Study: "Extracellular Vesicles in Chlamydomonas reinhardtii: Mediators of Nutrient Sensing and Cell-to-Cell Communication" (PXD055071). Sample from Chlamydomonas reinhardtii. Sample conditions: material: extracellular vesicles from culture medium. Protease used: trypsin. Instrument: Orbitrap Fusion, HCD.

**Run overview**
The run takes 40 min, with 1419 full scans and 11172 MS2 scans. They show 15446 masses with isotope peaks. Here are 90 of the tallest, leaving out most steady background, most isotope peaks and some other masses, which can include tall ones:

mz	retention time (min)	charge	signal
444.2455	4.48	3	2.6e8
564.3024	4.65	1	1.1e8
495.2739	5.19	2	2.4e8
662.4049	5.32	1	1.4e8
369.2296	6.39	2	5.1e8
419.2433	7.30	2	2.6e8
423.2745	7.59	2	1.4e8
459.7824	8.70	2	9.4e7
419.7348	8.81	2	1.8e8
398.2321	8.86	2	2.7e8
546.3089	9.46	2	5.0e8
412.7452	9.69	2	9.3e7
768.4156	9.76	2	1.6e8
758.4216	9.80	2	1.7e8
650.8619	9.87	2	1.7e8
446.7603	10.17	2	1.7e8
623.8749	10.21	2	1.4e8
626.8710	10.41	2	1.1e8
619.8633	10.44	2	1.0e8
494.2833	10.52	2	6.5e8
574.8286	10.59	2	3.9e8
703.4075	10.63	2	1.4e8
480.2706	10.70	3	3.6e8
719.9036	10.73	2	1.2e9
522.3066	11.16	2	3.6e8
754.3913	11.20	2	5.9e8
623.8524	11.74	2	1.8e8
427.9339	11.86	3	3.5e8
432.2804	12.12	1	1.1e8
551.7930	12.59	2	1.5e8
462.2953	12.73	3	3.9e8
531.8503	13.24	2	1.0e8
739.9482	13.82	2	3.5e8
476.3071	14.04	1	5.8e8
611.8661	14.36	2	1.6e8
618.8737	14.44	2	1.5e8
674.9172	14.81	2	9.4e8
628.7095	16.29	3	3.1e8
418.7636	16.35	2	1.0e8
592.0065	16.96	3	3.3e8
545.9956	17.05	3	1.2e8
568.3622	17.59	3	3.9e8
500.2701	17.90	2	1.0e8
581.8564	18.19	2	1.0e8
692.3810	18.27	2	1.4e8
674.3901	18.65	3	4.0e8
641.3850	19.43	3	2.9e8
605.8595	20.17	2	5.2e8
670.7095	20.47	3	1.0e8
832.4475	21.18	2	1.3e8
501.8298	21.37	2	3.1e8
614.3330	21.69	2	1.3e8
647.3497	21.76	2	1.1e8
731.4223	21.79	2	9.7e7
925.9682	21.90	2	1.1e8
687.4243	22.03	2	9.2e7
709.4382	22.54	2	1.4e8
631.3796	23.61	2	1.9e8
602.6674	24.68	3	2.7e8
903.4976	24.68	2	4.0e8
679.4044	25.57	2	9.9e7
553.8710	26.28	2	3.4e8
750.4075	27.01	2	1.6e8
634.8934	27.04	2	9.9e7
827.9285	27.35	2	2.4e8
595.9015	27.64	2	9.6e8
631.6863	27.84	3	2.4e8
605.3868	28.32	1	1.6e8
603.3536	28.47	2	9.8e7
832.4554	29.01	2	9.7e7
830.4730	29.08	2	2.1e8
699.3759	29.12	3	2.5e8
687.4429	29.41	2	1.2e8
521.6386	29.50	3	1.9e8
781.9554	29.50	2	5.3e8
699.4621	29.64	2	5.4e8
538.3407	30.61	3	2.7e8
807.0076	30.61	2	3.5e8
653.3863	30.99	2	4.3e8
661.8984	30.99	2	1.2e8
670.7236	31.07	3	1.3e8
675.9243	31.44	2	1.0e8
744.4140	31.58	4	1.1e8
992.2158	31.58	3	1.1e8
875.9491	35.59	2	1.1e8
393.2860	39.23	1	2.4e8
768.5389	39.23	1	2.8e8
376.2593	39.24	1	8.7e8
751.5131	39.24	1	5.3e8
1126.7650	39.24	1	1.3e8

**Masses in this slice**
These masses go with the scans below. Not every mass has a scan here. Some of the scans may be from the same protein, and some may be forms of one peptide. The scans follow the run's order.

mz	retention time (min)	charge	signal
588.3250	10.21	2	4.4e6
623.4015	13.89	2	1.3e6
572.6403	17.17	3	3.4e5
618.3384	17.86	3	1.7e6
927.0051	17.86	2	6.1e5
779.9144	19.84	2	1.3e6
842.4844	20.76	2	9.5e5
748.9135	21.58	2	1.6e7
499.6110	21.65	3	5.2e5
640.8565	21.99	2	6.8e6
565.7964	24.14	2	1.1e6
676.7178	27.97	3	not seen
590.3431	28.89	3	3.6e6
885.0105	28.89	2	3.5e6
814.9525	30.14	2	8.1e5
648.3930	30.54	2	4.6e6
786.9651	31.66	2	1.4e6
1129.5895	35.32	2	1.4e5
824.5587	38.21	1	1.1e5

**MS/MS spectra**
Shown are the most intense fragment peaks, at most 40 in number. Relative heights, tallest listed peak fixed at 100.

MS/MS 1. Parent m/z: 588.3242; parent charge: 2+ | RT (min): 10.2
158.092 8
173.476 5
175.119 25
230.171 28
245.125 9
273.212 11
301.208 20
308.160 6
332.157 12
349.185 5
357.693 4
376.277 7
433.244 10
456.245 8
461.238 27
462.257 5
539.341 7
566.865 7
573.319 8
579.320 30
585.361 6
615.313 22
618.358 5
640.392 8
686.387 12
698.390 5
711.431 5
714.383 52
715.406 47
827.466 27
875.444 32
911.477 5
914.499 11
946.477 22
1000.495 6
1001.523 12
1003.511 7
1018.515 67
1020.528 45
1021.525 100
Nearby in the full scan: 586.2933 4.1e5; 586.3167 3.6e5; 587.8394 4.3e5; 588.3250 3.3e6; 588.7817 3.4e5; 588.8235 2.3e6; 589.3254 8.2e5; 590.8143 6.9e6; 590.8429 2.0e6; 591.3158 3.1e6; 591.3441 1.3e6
Rank 1: (tmt)-AC(cam)PGVISSR - confident
Assigned peaks:
158.092 8 y1-NH3
173.476 5 none
175.119 25 y1
230.171 28 cleaved tag
245.125 9 y2-NH3
273.212 11 a1
301.208 20 b1
308.160 6 none
332.157 12 y3-NH3
349.185 5 y3
357.693 4 none
376.277 7 none
433.244 10 a2
456.245 8 none
461.238 27 b2
462.257 5 none
539.341 7 none
566.865 7 none
573.319 8 none
579.320 30 prec-H2O++
585.361 6 none
615.313 22 b4
618.358 5 y6
640.392 8 none
686.387 12 a5
698.390 5 y7-NH3
711.431 5 none
714.383 52 b5
715.406 47 y7
827.466 27 b6
875.444 32 y8
911.477 5 none
914.499 11 b7
946.477 22 none
1000.495 6 none
1001.523 12 b8
1003.511 7 none
1018.515 67 none
1020.528 45 none
1021.525 100 none

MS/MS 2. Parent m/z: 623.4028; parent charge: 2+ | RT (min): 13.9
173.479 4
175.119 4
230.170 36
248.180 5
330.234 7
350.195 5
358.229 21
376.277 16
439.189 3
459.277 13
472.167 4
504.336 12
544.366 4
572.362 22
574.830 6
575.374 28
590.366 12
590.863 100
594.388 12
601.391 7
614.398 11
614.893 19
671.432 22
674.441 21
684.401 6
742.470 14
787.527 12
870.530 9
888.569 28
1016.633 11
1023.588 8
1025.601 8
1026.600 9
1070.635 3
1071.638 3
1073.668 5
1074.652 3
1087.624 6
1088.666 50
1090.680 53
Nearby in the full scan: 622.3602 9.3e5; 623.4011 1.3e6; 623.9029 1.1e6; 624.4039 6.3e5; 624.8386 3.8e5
Rank 1: (tmt)-QTLVAQK(tmt) - confident
Assigned peaks:
173.479 4 none
175.119 4 none
230.170 36 cleaved tag
248.180 5 none
330.234 7 a1
350.195 5 none
358.229 21 b1
376.277 16 y1
439.189 3 none
459.277 13 b2
472.167 4 none
504.336 12 y2
544.366 4 a3
572.362 22 b3
574.830 6 none
575.374 28 y3
590.366 12 none
590.863 100 none
594.388 12 none
601.391 7 none
614.398 11 prec-H2O++
614.893 19 prec-NH3++
671.432 22 b4
674.441 21 y4
684.401 6 none
742.470 14 b5
787.527 12 y5
870.530 9 b6
888.569 28 y6
1016.633 11 none
1023.588 8 none
1025.601 8 none
1026.600 9 none
1070.635 3 none
1071.638 3 none
1073.668 5 none
1074.652 3 none
1087.624 6 none
1088.666 50 none
1090.680 53 none

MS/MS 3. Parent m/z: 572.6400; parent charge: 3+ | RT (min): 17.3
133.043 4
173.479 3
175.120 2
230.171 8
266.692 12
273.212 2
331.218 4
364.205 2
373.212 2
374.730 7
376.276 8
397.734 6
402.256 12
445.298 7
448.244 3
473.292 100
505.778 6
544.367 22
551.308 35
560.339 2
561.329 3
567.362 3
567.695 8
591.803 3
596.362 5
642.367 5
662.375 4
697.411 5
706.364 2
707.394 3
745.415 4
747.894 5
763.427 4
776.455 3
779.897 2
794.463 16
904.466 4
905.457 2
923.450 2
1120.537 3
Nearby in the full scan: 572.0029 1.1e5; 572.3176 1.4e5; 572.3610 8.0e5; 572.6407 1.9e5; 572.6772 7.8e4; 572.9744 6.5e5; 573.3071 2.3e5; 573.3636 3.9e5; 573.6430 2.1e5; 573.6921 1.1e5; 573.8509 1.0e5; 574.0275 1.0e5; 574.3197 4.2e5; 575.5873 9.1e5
Rank 1: (tmt)-LTM(ox)DFDTN(deam)K(tmt)R - possible
Assigned peaks:
133.043 4 none
173.479 3 none
175.120 2 y1
230.171 8 cleaved tag
266.692 12 y2++
273.212 2 none
331.218 4 none
364.205 2 none
373.212 2 none
374.730 7 y4++
376.276 8 none
397.734 6 none
402.256 12 none
445.298 7 none
448.244 3 none
473.292 100 none
505.778 6 y6++
544.367 22 none
551.308 35 prec-CH4SO+++
560.339 2 none
561.329 3 none
567.362 3 none
567.695 8 none
591.803 3 none
596.362 5 none
642.367 5 b4-CH4SO
662.375 4 none
697.411 5 none
706.364 2 b4
707.394 3 none
745.415 4 none
747.894 5 none
763.427 4 none
776.455 3 none
779.897 2 none
794.463 16 none
904.466 4 b6-CH4SO
905.457 2 none
923.450 2 none
1120.537 3 b8-CH4SO

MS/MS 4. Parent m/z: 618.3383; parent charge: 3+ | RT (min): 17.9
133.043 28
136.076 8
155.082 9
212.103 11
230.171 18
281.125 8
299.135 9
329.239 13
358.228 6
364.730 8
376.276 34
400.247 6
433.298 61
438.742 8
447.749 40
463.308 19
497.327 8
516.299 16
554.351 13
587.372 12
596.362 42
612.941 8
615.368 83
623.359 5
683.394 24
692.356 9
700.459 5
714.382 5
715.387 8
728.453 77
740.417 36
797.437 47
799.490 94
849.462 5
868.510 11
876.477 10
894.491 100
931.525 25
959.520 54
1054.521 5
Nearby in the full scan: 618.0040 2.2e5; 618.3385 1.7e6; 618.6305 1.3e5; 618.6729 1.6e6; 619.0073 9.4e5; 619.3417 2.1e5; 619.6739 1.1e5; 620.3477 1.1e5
Rank 1: (tmt)-QTGVLAC(cam)PGGSYGK(tmt) - confident
Assigned peaks:
133.043 28 imm. C(cam)
136.076 8 imm. Y
155.082 9 internal-PG
212.103 11 internal-PGG
230.171 18 cleaved tag
281.125 8 none
299.135 9 internal-PGGS
329.239 13 none
358.228 6 b1
364.730 8 none
376.276 34 y1
400.247 6 none
433.298 61 y2
438.742 8 y7-H2O++
447.749 40 y7++
463.308 19 none
497.327 8 none
516.299 16 b3
554.351 13 none
587.372 12 a4
596.362 42 y3
612.941 8 none
615.368 83 b4
623.359 5 none
683.394 24 y4
692.356 9 none
700.459 5 a5
714.382 5 none
715.387 8 none
728.453 77 b5
740.417 36 y5
797.437 47 y6
799.490 94 b6
849.462 5 none
868.510 11 none
876.477 10 y7-H2O
894.491 100 y7
931.525 25 a7
959.520 54 b7
1054.521 5 y8

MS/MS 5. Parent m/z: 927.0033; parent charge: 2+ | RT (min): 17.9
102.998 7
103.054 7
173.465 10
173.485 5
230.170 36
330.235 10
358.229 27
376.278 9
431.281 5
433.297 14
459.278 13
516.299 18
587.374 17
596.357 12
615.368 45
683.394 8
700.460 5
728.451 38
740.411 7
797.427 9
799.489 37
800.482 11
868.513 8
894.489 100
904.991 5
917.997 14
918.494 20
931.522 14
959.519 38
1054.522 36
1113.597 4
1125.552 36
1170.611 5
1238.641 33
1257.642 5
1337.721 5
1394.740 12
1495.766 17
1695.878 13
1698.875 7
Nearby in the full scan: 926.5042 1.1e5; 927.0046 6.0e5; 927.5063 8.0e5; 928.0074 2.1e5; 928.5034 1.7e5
Same neutral mass as scan 4, at another charge and at about the same time. Recurring here: that scan's y1, y2, y3, y4, y5, y6, y7 and y8.
Rank 1: (tmt)-QTGVLAC(cam)PGGSYGK(tmt) - confident
Assigned peaks:
102.998 7 none
103.054 7 none
173.465 10 none
173.485 5 none
230.170 36 cleaved tag
330.235 10 a1
358.229 27 b1
376.278 9 y1
431.281 5 a2
433.297 14 y2
459.278 13 b2
516.299 18 b3
587.374 17 a4
596.357 12 y3
615.368 45 b4
683.394 8 y4
700.460 5 a5
728.451 38 b5
740.411 7 y5
797.427 9 y6
799.489 37 b6
800.482 11 none
868.513 8 none
894.489 100 y7
904.991 5 none
917.997 14 prec-H2O++
918.494 20 prec-NH3++
931.522 14 a7
959.519 38 b7
1054.522 36 y8
1113.597 4 b9
1125.552 36 y9
1170.611 5 b10
1238.641 33 y10
1257.642 5 b11
1337.721 5 y11
1394.740 12 y12
1495.766 17 y13
1695.878 13 none
1698.875 7 none

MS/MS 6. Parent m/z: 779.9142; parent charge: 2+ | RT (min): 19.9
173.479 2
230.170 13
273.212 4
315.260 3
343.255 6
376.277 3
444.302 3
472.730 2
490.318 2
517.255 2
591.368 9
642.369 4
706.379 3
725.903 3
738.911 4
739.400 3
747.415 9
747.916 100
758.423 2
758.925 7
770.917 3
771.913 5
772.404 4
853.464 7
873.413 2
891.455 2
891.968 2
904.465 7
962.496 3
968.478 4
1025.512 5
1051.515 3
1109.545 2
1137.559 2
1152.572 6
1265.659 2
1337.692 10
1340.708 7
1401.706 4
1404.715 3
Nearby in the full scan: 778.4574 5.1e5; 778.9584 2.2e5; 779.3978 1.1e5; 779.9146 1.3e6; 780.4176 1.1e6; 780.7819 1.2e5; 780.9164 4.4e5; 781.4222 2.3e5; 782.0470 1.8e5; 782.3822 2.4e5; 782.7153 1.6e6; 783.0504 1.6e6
Rank 1: (tmt)-LTM(ox)DFDTNK(tmt) - confident
Assigned peaks:
173.479 2 none
230.170 13 cleaved tag
273.212 4 none
315.260 3 a1
343.255 6 b1
376.277 3 y1
444.302 3 b2
472.730 2 none
490.318 2 y2
517.255 2 none
591.368 9 y3
642.369 4 b4-CH4SO
706.379 3 none
725.903 3 none
738.911 4 none
739.400 3 none
747.415 9 none
747.916 100 prec-CH4SO++
758.423 2 none
758.925 7 none
770.917 3 none
771.913 5 none
772.404 4 none
853.464 7 y5
873.413 2 none
891.455 2 none
891.968 2 none
904.465 7 b6-CH4SO
962.496 3 none
968.478 4 none
1025.512 5 none
1051.515 3 none
1109.545 2 none
1137.559 2 none
1152.572 6 y8-CH4SO
1265.659 2 none
1337.692 10 none
1340.708 7 none
1401.706 4 none
1404.715 3 none

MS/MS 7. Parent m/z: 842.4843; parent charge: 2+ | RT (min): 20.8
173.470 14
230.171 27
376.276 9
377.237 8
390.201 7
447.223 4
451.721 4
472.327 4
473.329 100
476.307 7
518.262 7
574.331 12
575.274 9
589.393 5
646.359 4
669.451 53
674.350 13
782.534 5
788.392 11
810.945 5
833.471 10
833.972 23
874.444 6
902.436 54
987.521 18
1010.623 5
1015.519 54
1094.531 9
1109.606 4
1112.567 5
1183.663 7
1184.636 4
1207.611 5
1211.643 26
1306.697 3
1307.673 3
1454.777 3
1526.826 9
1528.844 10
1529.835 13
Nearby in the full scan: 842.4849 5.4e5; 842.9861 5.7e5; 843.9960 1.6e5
Rank 1: (tmt)-C(cam)GAGVNNIPVPK(tmt) - confident
Assigned peaks:
173.470 14 none
230.171 27 cleaved tag
376.276 9 y1
377.237 8 none
390.201 7 b1
447.223 4 b2
451.721 4 none
472.327 4 none
473.329 100 y2
476.307 7 none
518.262 7 b3
574.331 12 none
575.274 9 none
589.393 5 none
646.359 4 a5
669.451 53 y4
674.350 13 b5
782.534 5 y5
788.392 11 b6
810.945 5 none
833.471 10 none
833.972 23 prec-NH3++
874.444 6 a7
902.436 54 b7
987.521 18 a8
1010.623 5 y7
1015.519 54 b8
1094.531 9 none
1109.606 4 none
1112.567 5 b9
1183.663 7 none
1184.636 4 none
1207.611 5 none
1211.643 26 b10
1306.697 3 none
1307.673 3 none
1454.777 3 none
1526.826 9 none
1528.844 10 none
1529.835 13 none

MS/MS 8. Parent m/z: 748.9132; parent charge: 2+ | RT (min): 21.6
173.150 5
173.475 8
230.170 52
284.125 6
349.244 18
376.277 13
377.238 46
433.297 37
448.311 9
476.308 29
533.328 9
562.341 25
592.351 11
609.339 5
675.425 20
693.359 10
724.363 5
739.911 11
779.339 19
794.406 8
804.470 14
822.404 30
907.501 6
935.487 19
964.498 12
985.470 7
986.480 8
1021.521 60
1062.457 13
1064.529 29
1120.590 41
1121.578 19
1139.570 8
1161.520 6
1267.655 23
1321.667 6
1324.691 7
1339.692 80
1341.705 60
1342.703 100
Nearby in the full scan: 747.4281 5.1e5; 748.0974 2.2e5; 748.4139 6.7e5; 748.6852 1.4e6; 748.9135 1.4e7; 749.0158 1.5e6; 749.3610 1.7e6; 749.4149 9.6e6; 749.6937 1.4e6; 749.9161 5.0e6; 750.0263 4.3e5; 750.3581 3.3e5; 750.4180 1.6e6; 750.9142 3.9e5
Rank 1: (tmt)-FVGC(cam)EIEGK(tmt) - confident
Assigned peaks:
173.150 5 none
173.475 8 none
230.170 52 cleaved tag
284.125 6 none
349.244 18 a1
376.277 13 y1
377.238 46 b1
433.297 37 y2
448.311 9 a2
476.308 29 b2
533.328 9 b3
562.341 25 y3
592.351 11 none
609.339 5 none
675.425 20 y4
693.359 10 b4
724.363 5 none
739.911 11 prec-H2O++
779.339 19 none
794.406 8 a5
804.470 14 y5
822.404 30 b5
907.501 6 none
935.487 19 b6
964.498 12 y6
985.470 7 none
986.480 8 none
1021.521 60 y7
1062.457 13 none
1064.529 29 b7
1120.590 41 y8
1121.578 19 none
1139.570 8 none
1161.520 6 none
1267.655 23 none
1321.667 6 none
1324.691 7 none
1339.692 80 none
1341.705 60 none
1342.703 100 none

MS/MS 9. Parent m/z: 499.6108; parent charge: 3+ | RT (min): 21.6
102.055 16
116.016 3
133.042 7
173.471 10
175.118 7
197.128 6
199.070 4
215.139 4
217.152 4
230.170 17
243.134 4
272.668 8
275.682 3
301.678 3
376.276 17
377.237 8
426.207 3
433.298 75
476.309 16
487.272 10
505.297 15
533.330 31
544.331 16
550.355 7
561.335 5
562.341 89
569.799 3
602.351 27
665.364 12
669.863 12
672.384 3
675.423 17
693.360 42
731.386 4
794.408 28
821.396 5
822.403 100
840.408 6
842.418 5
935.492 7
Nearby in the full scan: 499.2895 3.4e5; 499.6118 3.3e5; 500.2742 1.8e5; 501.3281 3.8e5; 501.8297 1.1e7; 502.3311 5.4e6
The same neutral mass as scan 8, in a different charge state and at about the same time. The peaks in common include that scan's b3, b4, b5, b6, y1, y2, y3 and y4.
Rank 1: (tmt)-FVGC(cam)EIEGK(tmt) - confident
Assigned peaks:
102.055 16 imm. E
116.016 3 none
133.042 7 imm. C(cam)
173.471 10 none
175.118 7 none
197.128 6 none
199.070 4 none
215.139 4 internal-EI-CO
217.152 4 y2++
230.170 17 cleaved tag
243.134 4 internal-EI
272.668 8 y3-H2O++
275.682 3 none
301.678 3 none
376.276 17 y1
377.237 8 b1
426.207 3 none
433.298 75 y2
476.309 16 b2
487.272 10 none
505.297 15 none
533.330 31 b3
544.331 16 y3-H2O
550.355 7 none
561.335 5 none
562.341 89 y3
569.799 3 none
602.351 27 none
665.364 12 a4
669.863 12 none
672.384 3 none
675.423 17 y4
693.360 42 b4
731.386 4 none
794.408 28 a5
821.396 5 none
822.403 100 b5
840.408 6 none
842.418 5 none
935.492 7 b6

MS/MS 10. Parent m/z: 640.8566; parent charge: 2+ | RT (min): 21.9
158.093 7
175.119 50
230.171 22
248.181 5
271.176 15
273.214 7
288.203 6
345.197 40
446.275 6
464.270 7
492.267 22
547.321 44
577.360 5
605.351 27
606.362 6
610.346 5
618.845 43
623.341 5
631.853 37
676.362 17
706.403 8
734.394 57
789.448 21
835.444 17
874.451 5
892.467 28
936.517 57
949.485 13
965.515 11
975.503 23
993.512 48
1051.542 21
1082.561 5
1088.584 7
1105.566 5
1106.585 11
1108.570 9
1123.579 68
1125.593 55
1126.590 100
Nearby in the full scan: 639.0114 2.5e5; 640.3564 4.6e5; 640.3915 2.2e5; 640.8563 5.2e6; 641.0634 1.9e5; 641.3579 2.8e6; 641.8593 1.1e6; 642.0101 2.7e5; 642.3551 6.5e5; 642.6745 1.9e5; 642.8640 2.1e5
Rank 1: (tmt)-DFLETGTIR - confident
Assigned peaks:
158.093 7 y1-NH3
175.119 50 y1
230.171 22 cleaved tag
248.181 5 none
271.176 15 y2-NH3
273.214 7 none
288.203 6 y2
345.197 40 b1
446.275 6 y4
464.270 7 a2
492.267 22 b2
547.321 44 y5
577.360 5 a3
605.351 27 b3
606.362 6 none
610.346 5 none
618.845 43 none
623.341 5 none
631.853 37 prec-H2O++
676.362 17 y6
706.403 8 a4
734.394 57 b4
789.448 21 y7
835.444 17 b5
874.451 5 b6-H2O
892.467 28 b6
936.517 57 y8
949.485 13 none
965.515 11 a7
975.503 23 b7-H2O
993.512 48 b7
1051.542 21 none
1082.561 5 none
1088.584 7 b8-H2O
1105.566 5 none
1106.585 11 none
1108.570 9 none
1123.579 68 none
1125.593 55 none
1126.590 100 none

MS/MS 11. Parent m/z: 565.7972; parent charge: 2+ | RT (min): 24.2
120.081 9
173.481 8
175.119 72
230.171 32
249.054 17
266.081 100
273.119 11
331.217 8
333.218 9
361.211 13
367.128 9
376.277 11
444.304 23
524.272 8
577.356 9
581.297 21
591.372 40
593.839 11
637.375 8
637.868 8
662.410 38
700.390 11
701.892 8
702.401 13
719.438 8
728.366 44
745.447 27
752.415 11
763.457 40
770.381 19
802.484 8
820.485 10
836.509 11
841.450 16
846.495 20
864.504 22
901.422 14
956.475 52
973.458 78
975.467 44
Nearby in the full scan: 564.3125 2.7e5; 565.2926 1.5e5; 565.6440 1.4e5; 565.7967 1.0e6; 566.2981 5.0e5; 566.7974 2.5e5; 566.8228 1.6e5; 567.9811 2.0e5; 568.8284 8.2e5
Rank 1: (tmt)-MYGFLDR - confident
Assigned peaks:
120.081 9 imm. F
173.481 8 none
175.119 72 y1
230.171 32 cleaved tag
249.054 17 none
266.081 100 none
273.119 11 y2-NH3
331.217 8 none
333.218 9 a1
361.211 13 b1
367.128 9 none
376.277 11 none
444.304 23 none
524.272 8 b2
577.356 9 none
581.297 21 b3
591.372 40 none
593.839 11 none
637.375 8 none
637.868 8 none
662.410 38 none
700.390 11 none
701.892 8 none
702.401 13 none
719.438 8 none
728.366 44 b4
745.447 27 none
752.415 11 none
763.457 40 none
770.381 19 y6
802.484 8 none
820.485 10 none
836.509 11 none
841.450 16 b5
846.495 20 none
864.504 22 none
901.422 14 none
956.475 52 b6
973.458 78 none
975.467 44 none

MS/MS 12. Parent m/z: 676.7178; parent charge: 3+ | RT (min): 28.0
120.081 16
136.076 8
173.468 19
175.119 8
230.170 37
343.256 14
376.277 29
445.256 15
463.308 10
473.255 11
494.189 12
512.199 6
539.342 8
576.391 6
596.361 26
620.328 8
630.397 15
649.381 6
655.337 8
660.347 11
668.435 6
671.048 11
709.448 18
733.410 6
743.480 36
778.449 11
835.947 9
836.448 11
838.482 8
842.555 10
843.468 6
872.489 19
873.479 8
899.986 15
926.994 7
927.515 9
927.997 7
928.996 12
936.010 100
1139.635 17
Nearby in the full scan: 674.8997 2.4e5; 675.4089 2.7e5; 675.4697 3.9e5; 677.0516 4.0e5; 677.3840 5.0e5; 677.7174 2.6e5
Rank 1: (tmt)-NEFLRPGFELGYK(tmt) - confident
Assigned peaks:
120.081 16 imm. F
136.076 8 imm. Y
173.468 19 none
175.119 8 none
230.170 37 cleaved tag
343.256 14 none
376.277 29 y1
445.256 15 b5++
463.308 10 none
473.255 11 b2
494.189 12 none
512.199 6 none
539.342 8 y2
576.391 6 none
596.361 26 y3
620.328 8 b3
630.397 15 none
649.381 6 none
655.337 8 none
660.347 11 b9++
668.435 6 none
671.048 11 prec-NH3+++
709.448 18 y4
733.410 6 b4
743.480 36 none
778.449 11 y11++
835.947 9 none
836.448 11 none
838.482 8 y5
842.555 10 none
843.468 6 none
872.489 19 b5-NH3
873.479 8 none
899.986 15 none
926.994 7 none
927.515 9 none
927.997 7 none
928.996 12 none
936.010 100 none
1139.635 17 y8

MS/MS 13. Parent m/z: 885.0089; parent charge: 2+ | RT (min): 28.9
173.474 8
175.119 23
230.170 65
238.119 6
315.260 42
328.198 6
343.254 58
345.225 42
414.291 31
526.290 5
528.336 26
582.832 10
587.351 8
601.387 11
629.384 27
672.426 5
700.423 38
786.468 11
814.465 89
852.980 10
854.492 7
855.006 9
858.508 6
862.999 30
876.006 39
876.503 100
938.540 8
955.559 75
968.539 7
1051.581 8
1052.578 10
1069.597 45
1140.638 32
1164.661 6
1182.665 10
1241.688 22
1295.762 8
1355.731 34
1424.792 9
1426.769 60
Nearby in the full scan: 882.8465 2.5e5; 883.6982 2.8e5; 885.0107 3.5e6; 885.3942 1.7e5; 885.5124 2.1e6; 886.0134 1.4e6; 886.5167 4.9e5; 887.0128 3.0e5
Rank 1: (tmt)-IANTANPGTILEGIR - confident
Assigned peaks:
173.474 8 none
175.119 23 y1
230.170 65 cleaved tag
238.119 6 none
315.260 42 a1
328.198 6 y3-NH3
343.254 58 b1
345.225 42 y3
414.291 31 b2
526.290 5 none
528.336 26 b3
582.832 10 none
587.351 8 y5
601.387 11 a4
629.384 27 b4
672.426 5 a5
700.423 38 b5
786.468 11 a6
814.465 89 b6
852.980 10 none
854.492 7 none
855.006 9 none
858.508 6 y8
862.999 30 none
876.006 39 prec-H2O++
876.503 100 prec-NH3++
938.540 8 y9-NH3
955.559 75 y9
968.539 7 b8
1051.581 8 b9-H2O
1052.578 10 b9-H2O M+1
1069.597 45 b9
1140.638 32 y11
1164.661 6 b10-H2O
1182.665 10 b10
1241.688 22 y12
1295.762 8 b11
1355.731 34 y13
1424.792 9 b12
1426.769 60 y14

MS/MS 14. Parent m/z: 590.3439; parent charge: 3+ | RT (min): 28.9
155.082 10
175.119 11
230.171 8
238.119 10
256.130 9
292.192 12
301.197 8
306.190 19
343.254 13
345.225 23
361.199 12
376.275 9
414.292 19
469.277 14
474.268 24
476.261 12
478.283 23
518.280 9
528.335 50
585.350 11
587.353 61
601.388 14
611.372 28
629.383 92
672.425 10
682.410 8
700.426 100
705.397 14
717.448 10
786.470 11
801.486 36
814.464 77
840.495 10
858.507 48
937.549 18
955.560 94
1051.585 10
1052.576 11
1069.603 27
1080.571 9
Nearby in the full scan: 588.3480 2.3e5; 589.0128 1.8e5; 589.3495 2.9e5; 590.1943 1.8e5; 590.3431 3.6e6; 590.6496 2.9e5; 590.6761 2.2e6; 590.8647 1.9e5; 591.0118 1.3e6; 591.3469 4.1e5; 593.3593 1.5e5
The same neutral mass as scan 13, in a different charge state and at about the same time. Recurring here: that scan's b4, b5, b6, y1, y3, y5, y8 and y9.
Rank 1: (tmt)-IANTANPGTILEGIR - confident
Assigned peaks:
155.082 10 internal-PG
175.119 11 y1
230.171 8 cleaved tag
238.119 10 internal-PGT-H2O
256.130 9 internal-PGT
292.192 12 none
301.197 8 none
306.190 19 none
343.254 13 b1
345.225 23 y3
361.199 12 none
376.275 9 none
414.292 19 b2
469.277 14 y9-H2O++
474.268 24 y4
476.261 12 y14+++
478.283 23 y9++
518.280 9 none
528.335 50 b3
585.350 11 none
587.353 61 y5
601.388 14 a4
611.372 28 b4-H2O
629.383 92 b4
672.425 10 a5
682.410 8 b5-H2O
700.426 100 b5
705.397 14 none
717.448 10 none
786.470 11 a6
801.486 36 y7
814.464 77 b6
840.495 10 y8-H2O
858.507 48 y8
937.549 18 y9-H2O
955.560 94 y9
1051.585 10 b9-H2O
1052.576 11 none
1069.603 27 none
1080.571 9 none

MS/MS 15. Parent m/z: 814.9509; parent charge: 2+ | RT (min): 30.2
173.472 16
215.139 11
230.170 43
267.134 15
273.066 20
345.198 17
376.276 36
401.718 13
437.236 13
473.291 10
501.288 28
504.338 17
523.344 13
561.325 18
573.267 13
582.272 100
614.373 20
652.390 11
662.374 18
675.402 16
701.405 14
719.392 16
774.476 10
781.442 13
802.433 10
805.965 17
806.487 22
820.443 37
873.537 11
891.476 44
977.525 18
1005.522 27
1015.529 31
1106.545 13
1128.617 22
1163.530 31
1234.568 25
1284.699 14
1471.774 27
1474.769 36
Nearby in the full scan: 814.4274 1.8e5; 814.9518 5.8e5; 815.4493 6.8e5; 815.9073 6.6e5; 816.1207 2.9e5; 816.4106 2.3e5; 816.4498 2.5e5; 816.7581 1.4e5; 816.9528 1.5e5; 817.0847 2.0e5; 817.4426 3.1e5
Rank 1: (tmt)-DGVISFEEFK(tmt) - possible; (tmt)-DGVLSFEEFK(tmt) - possible
Assigned peaks (top candidate):
173.472 16 none
215.139 11 none
230.170 43 cleaved tag
267.134 15 none
273.066 20 none
345.198 17 b1
376.276 36 y1
401.718 13 none
437.236 13 none
473.291 10 a3
501.288 28 b3
504.338 17 none
523.344 13 y2
561.325 18 none
573.267 13 none
582.272 100 none
614.373 20 b4
652.390 11 y3
662.374 18 none
675.402 16 none
701.405 14 b5
719.392 16 none
774.476 10 none
781.442 13 y4
802.433 10 none
805.965 17 none
806.487 22 none
820.443 37 none
873.537 11 none
891.476 44 none
977.525 18 b7
1005.522 27 none
1015.529 31 y6
1106.545 13 b8
1128.617 22 y7
1163.530 31 none
1234.568 25 none
1284.699 14 y9
1471.774 27 none
1474.769 36 none

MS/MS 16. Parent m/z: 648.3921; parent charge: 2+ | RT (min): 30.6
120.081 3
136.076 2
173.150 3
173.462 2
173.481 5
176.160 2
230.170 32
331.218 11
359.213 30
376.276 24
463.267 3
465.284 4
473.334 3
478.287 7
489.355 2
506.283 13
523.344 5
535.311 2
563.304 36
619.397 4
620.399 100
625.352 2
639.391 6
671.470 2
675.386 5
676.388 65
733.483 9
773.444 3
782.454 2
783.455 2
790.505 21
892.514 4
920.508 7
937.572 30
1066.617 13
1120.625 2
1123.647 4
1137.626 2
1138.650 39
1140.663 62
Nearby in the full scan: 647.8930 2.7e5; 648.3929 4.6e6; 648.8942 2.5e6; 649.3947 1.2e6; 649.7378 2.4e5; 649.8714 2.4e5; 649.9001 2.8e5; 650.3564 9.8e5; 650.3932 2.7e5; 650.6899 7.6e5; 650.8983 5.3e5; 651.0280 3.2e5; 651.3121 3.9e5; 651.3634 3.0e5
Rank 1: (tmt)-EFGLPFK(tmt) - confident
Assigned peaks:
120.081 3 imm. F
136.076 2 none
173.150 3 none
173.462 2 none
173.481 5 none
176.160 2 none
230.170 32 cleaved tag
331.218 11 a1
359.213 30 b1
376.276 24 y1
463.267 3 none
465.284 4 none
473.334 3 none
478.287 7 a2
489.355 2 none
506.283 13 b2
523.344 5 y2
535.311 2 a3
563.304 36 b3
619.397 4 none
620.399 100 y3
625.352 2 none
639.391 6 prec-H2O++
671.470 2 none
675.386 5 none
676.388 65 b4
733.483 9 y4
773.444 3 b5
782.454 2 none
783.455 2 none
790.505 21 y5
892.514 4 a6
920.508 7 b6
937.572 30 y6
1066.617 13 none
1120.625 2 none
1123.647 4 none
1137.626 2 none
1138.650 39 none
1140.663 62 none

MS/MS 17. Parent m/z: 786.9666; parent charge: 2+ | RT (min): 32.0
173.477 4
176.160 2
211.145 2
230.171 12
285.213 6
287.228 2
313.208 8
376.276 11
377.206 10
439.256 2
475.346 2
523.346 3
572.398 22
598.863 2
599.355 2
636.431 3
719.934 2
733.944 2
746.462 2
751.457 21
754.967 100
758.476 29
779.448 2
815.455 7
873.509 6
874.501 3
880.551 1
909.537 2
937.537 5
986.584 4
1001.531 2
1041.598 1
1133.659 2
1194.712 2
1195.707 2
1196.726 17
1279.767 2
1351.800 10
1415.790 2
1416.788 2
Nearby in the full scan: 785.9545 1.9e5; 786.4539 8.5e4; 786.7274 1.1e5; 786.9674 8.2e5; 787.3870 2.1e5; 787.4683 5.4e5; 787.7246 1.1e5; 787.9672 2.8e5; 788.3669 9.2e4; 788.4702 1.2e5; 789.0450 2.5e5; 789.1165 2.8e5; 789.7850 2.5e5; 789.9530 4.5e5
Rank 1: (tmt)-M(ox)PLLDWPVK(tmt) - confident
Assigned peaks:
173.477 4 none
176.160 2 none
211.145 2 none
230.171 12 cleaved tag
285.213 6 none
287.228 2 none
313.208 8 none
376.276 11 y1
377.206 10 b1
439.256 2 internal-PLLD
475.346 2 y2
523.346 3 b3-CH4SO
572.398 22 y3
598.863 2 y8++
599.355 2 none
636.431 3 b4-CH4SO
719.934 2 none
733.944 2 none
746.462 2 none
751.457 21 b5-CH4SO
754.967 100 prec-CH4SO++
758.476 29 y4
779.448 2 none
815.455 7 b5
873.509 6 y5
874.501 3 none
880.551 1 none
909.537 2 none
937.537 5 b6-CH4SO
986.584 4 y6
1001.531 2 b6
1041.598 1 none
1133.659 2 b8-CH4SO
1194.712 2 none
1195.707 2 none
1196.726 17 y8
1279.767 2 none
1351.800 10 none
1415.790 2 none
1416.788 2 none

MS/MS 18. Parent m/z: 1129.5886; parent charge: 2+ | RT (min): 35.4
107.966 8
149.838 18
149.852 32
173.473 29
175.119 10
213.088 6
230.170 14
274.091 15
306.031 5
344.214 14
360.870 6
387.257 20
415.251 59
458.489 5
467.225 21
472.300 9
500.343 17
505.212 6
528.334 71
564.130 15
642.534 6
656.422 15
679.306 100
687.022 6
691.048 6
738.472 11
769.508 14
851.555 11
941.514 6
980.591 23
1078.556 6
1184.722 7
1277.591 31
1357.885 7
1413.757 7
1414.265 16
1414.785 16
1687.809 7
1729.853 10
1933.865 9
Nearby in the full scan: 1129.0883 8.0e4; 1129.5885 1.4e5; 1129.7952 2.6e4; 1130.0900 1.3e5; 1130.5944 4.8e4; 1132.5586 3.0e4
Rank 1: (tmt)-NALPLLEPWVTDPDYER with an M+1 precursor - confident
Assigned peaks:
107.966 8 none
149.838 18 none
149.852 32 none
173.473 29 none
175.119 10 y1
213.088 6 internal-DP
230.170 14 cleaved tag
274.091 15 none
306.031 5 none
344.214 14 b1
360.870 6 none
387.257 20 a2
415.251 59 b2
458.489 5 none
467.225 21 y3
472.300 9 none
500.343 17 a3
505.212 6 none
528.334 71 b3
564.130 15 none
642.534 6 none
656.422 15 none
679.306 100 y5
687.022 6 none
691.048 6 none
738.472 11 b5
769.508 14 none
851.555 11 b6
941.514 6 none
980.591 23 b7
1078.556 6 none
1184.722 7 none
1277.591 31 y10
1357.885 7 none
1413.757 7 none
1414.265 16 none
1414.785 16 none
1687.809 7 none
1729.853 10 y14
1933.865 9 none

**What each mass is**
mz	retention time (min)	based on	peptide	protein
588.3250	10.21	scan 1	(tmt)-AC(cam)PGVISSR	Phosphoglycerate dehydrogenase (A0A2K3DKU5)
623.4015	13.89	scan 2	(tmt)-QTLVAQK(tmt)	Uncharacterized protein (A0A2K3CZ84)
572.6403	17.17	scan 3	(tmt)-LTM(ox)DFDTN(deam)K(tmt)R (only a guess)	Uncharacterized protein (A8JGK1), if the peptide is right
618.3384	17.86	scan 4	(tmt)-QTGVLAC(cam)PGGSYGK(tmt)	Transmembrane 9 superfamily member (A0A2K3D1S0)
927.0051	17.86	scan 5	(tmt)-QTGVLAC(cam)PGGSYGK(tmt)	Transmembrane 9 superfamily member (A0A2K3D1S0)
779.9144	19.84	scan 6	(tmt)-LTM(ox)DFDTNK(tmt)	Uncharacterized protein (A8JGK1)
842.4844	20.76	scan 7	(tmt)-C(cam)GAGVNNIPVPK(tmt)	Phosphoglycerate dehydrogenase (A0A2K3DKU5)
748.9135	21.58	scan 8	(tmt)-FVGC(cam)EIEGK(tmt)	Phosphoglycerate dehydrogenase (A0A2K3DKU5)
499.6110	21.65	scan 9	(tmt)-FVGC(cam)EIEGK(tmt)	Phosphoglycerate dehydrogenase (A0A2K3DKU5)
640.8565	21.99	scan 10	(tmt)-DFLETGTIR	Phosphoglycerate dehydrogenase (A0A2K3DKU5)
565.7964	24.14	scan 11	(tmt)-MYGFLDR	rpl5
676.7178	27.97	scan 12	(tmt)-NEFLRPGFELGYK(tmt)	Transmembrane 9 superfamily member (A0A2K3D1S0)
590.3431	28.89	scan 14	(tmt)-IANTANPGTILEGIR	Transmembrane 9 superfamily member (A0A2K3D1S0)
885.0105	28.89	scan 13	(tmt)-IANTANPGTILEGIR	Transmembrane 9 superfamily member (A0A2K3D1S0)
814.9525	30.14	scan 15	(tmt)-DGVISFEEFK(tmt) (I or L uncertain)	Uncharacterized protein (A0A2K3CZ84)
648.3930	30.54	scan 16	(tmt)-EFGLPFK(tmt)	rpl5
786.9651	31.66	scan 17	(tmt)-M(ox)PLLDWPVK(tmt)	Transmembrane 9 superfamily member (A0A2K3D1S0)
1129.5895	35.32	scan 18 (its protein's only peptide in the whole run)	(tmt)-NALPLLEPWVTDPDYER with an M+1 precursor	C2 domain-containing protein (A0A2K3D5L8) (rests on one peptide)
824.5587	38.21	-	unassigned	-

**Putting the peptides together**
- Scans 1, 7, 8, 9 and 10: 4 peptides of Phosphoglycerate dehydrogenase (CHLRE_07g344550v5, A0A2K3DKU5). These scans cover residues 148-159, 226-234, 393-401 and 481-489 of its 513 residues.
- Scans 2 and 15: 2 peptides of Uncharacterized protein (CHLRE_13g564500v5, A0A2K3CZ84). These scans cover residues 431-437 and 534-543 of its 1042 residues.
- Scans 4, 5, 12, 13, 14 and 17: 4 peptides of Transmembrane 9 superfamily member (CHLRE_12g494350v5, A0A2K3D1S0). These scans cover residues 70-84, 98-111, 149-161 and 523-531 of its 692 residues.
- Scans 11 and 16: 2 peptides of Large ribosomal subunit protein uL5c (rpl5, Q8HTL1). These scans cover residues 97-103 and 173-179 of its 179 residues.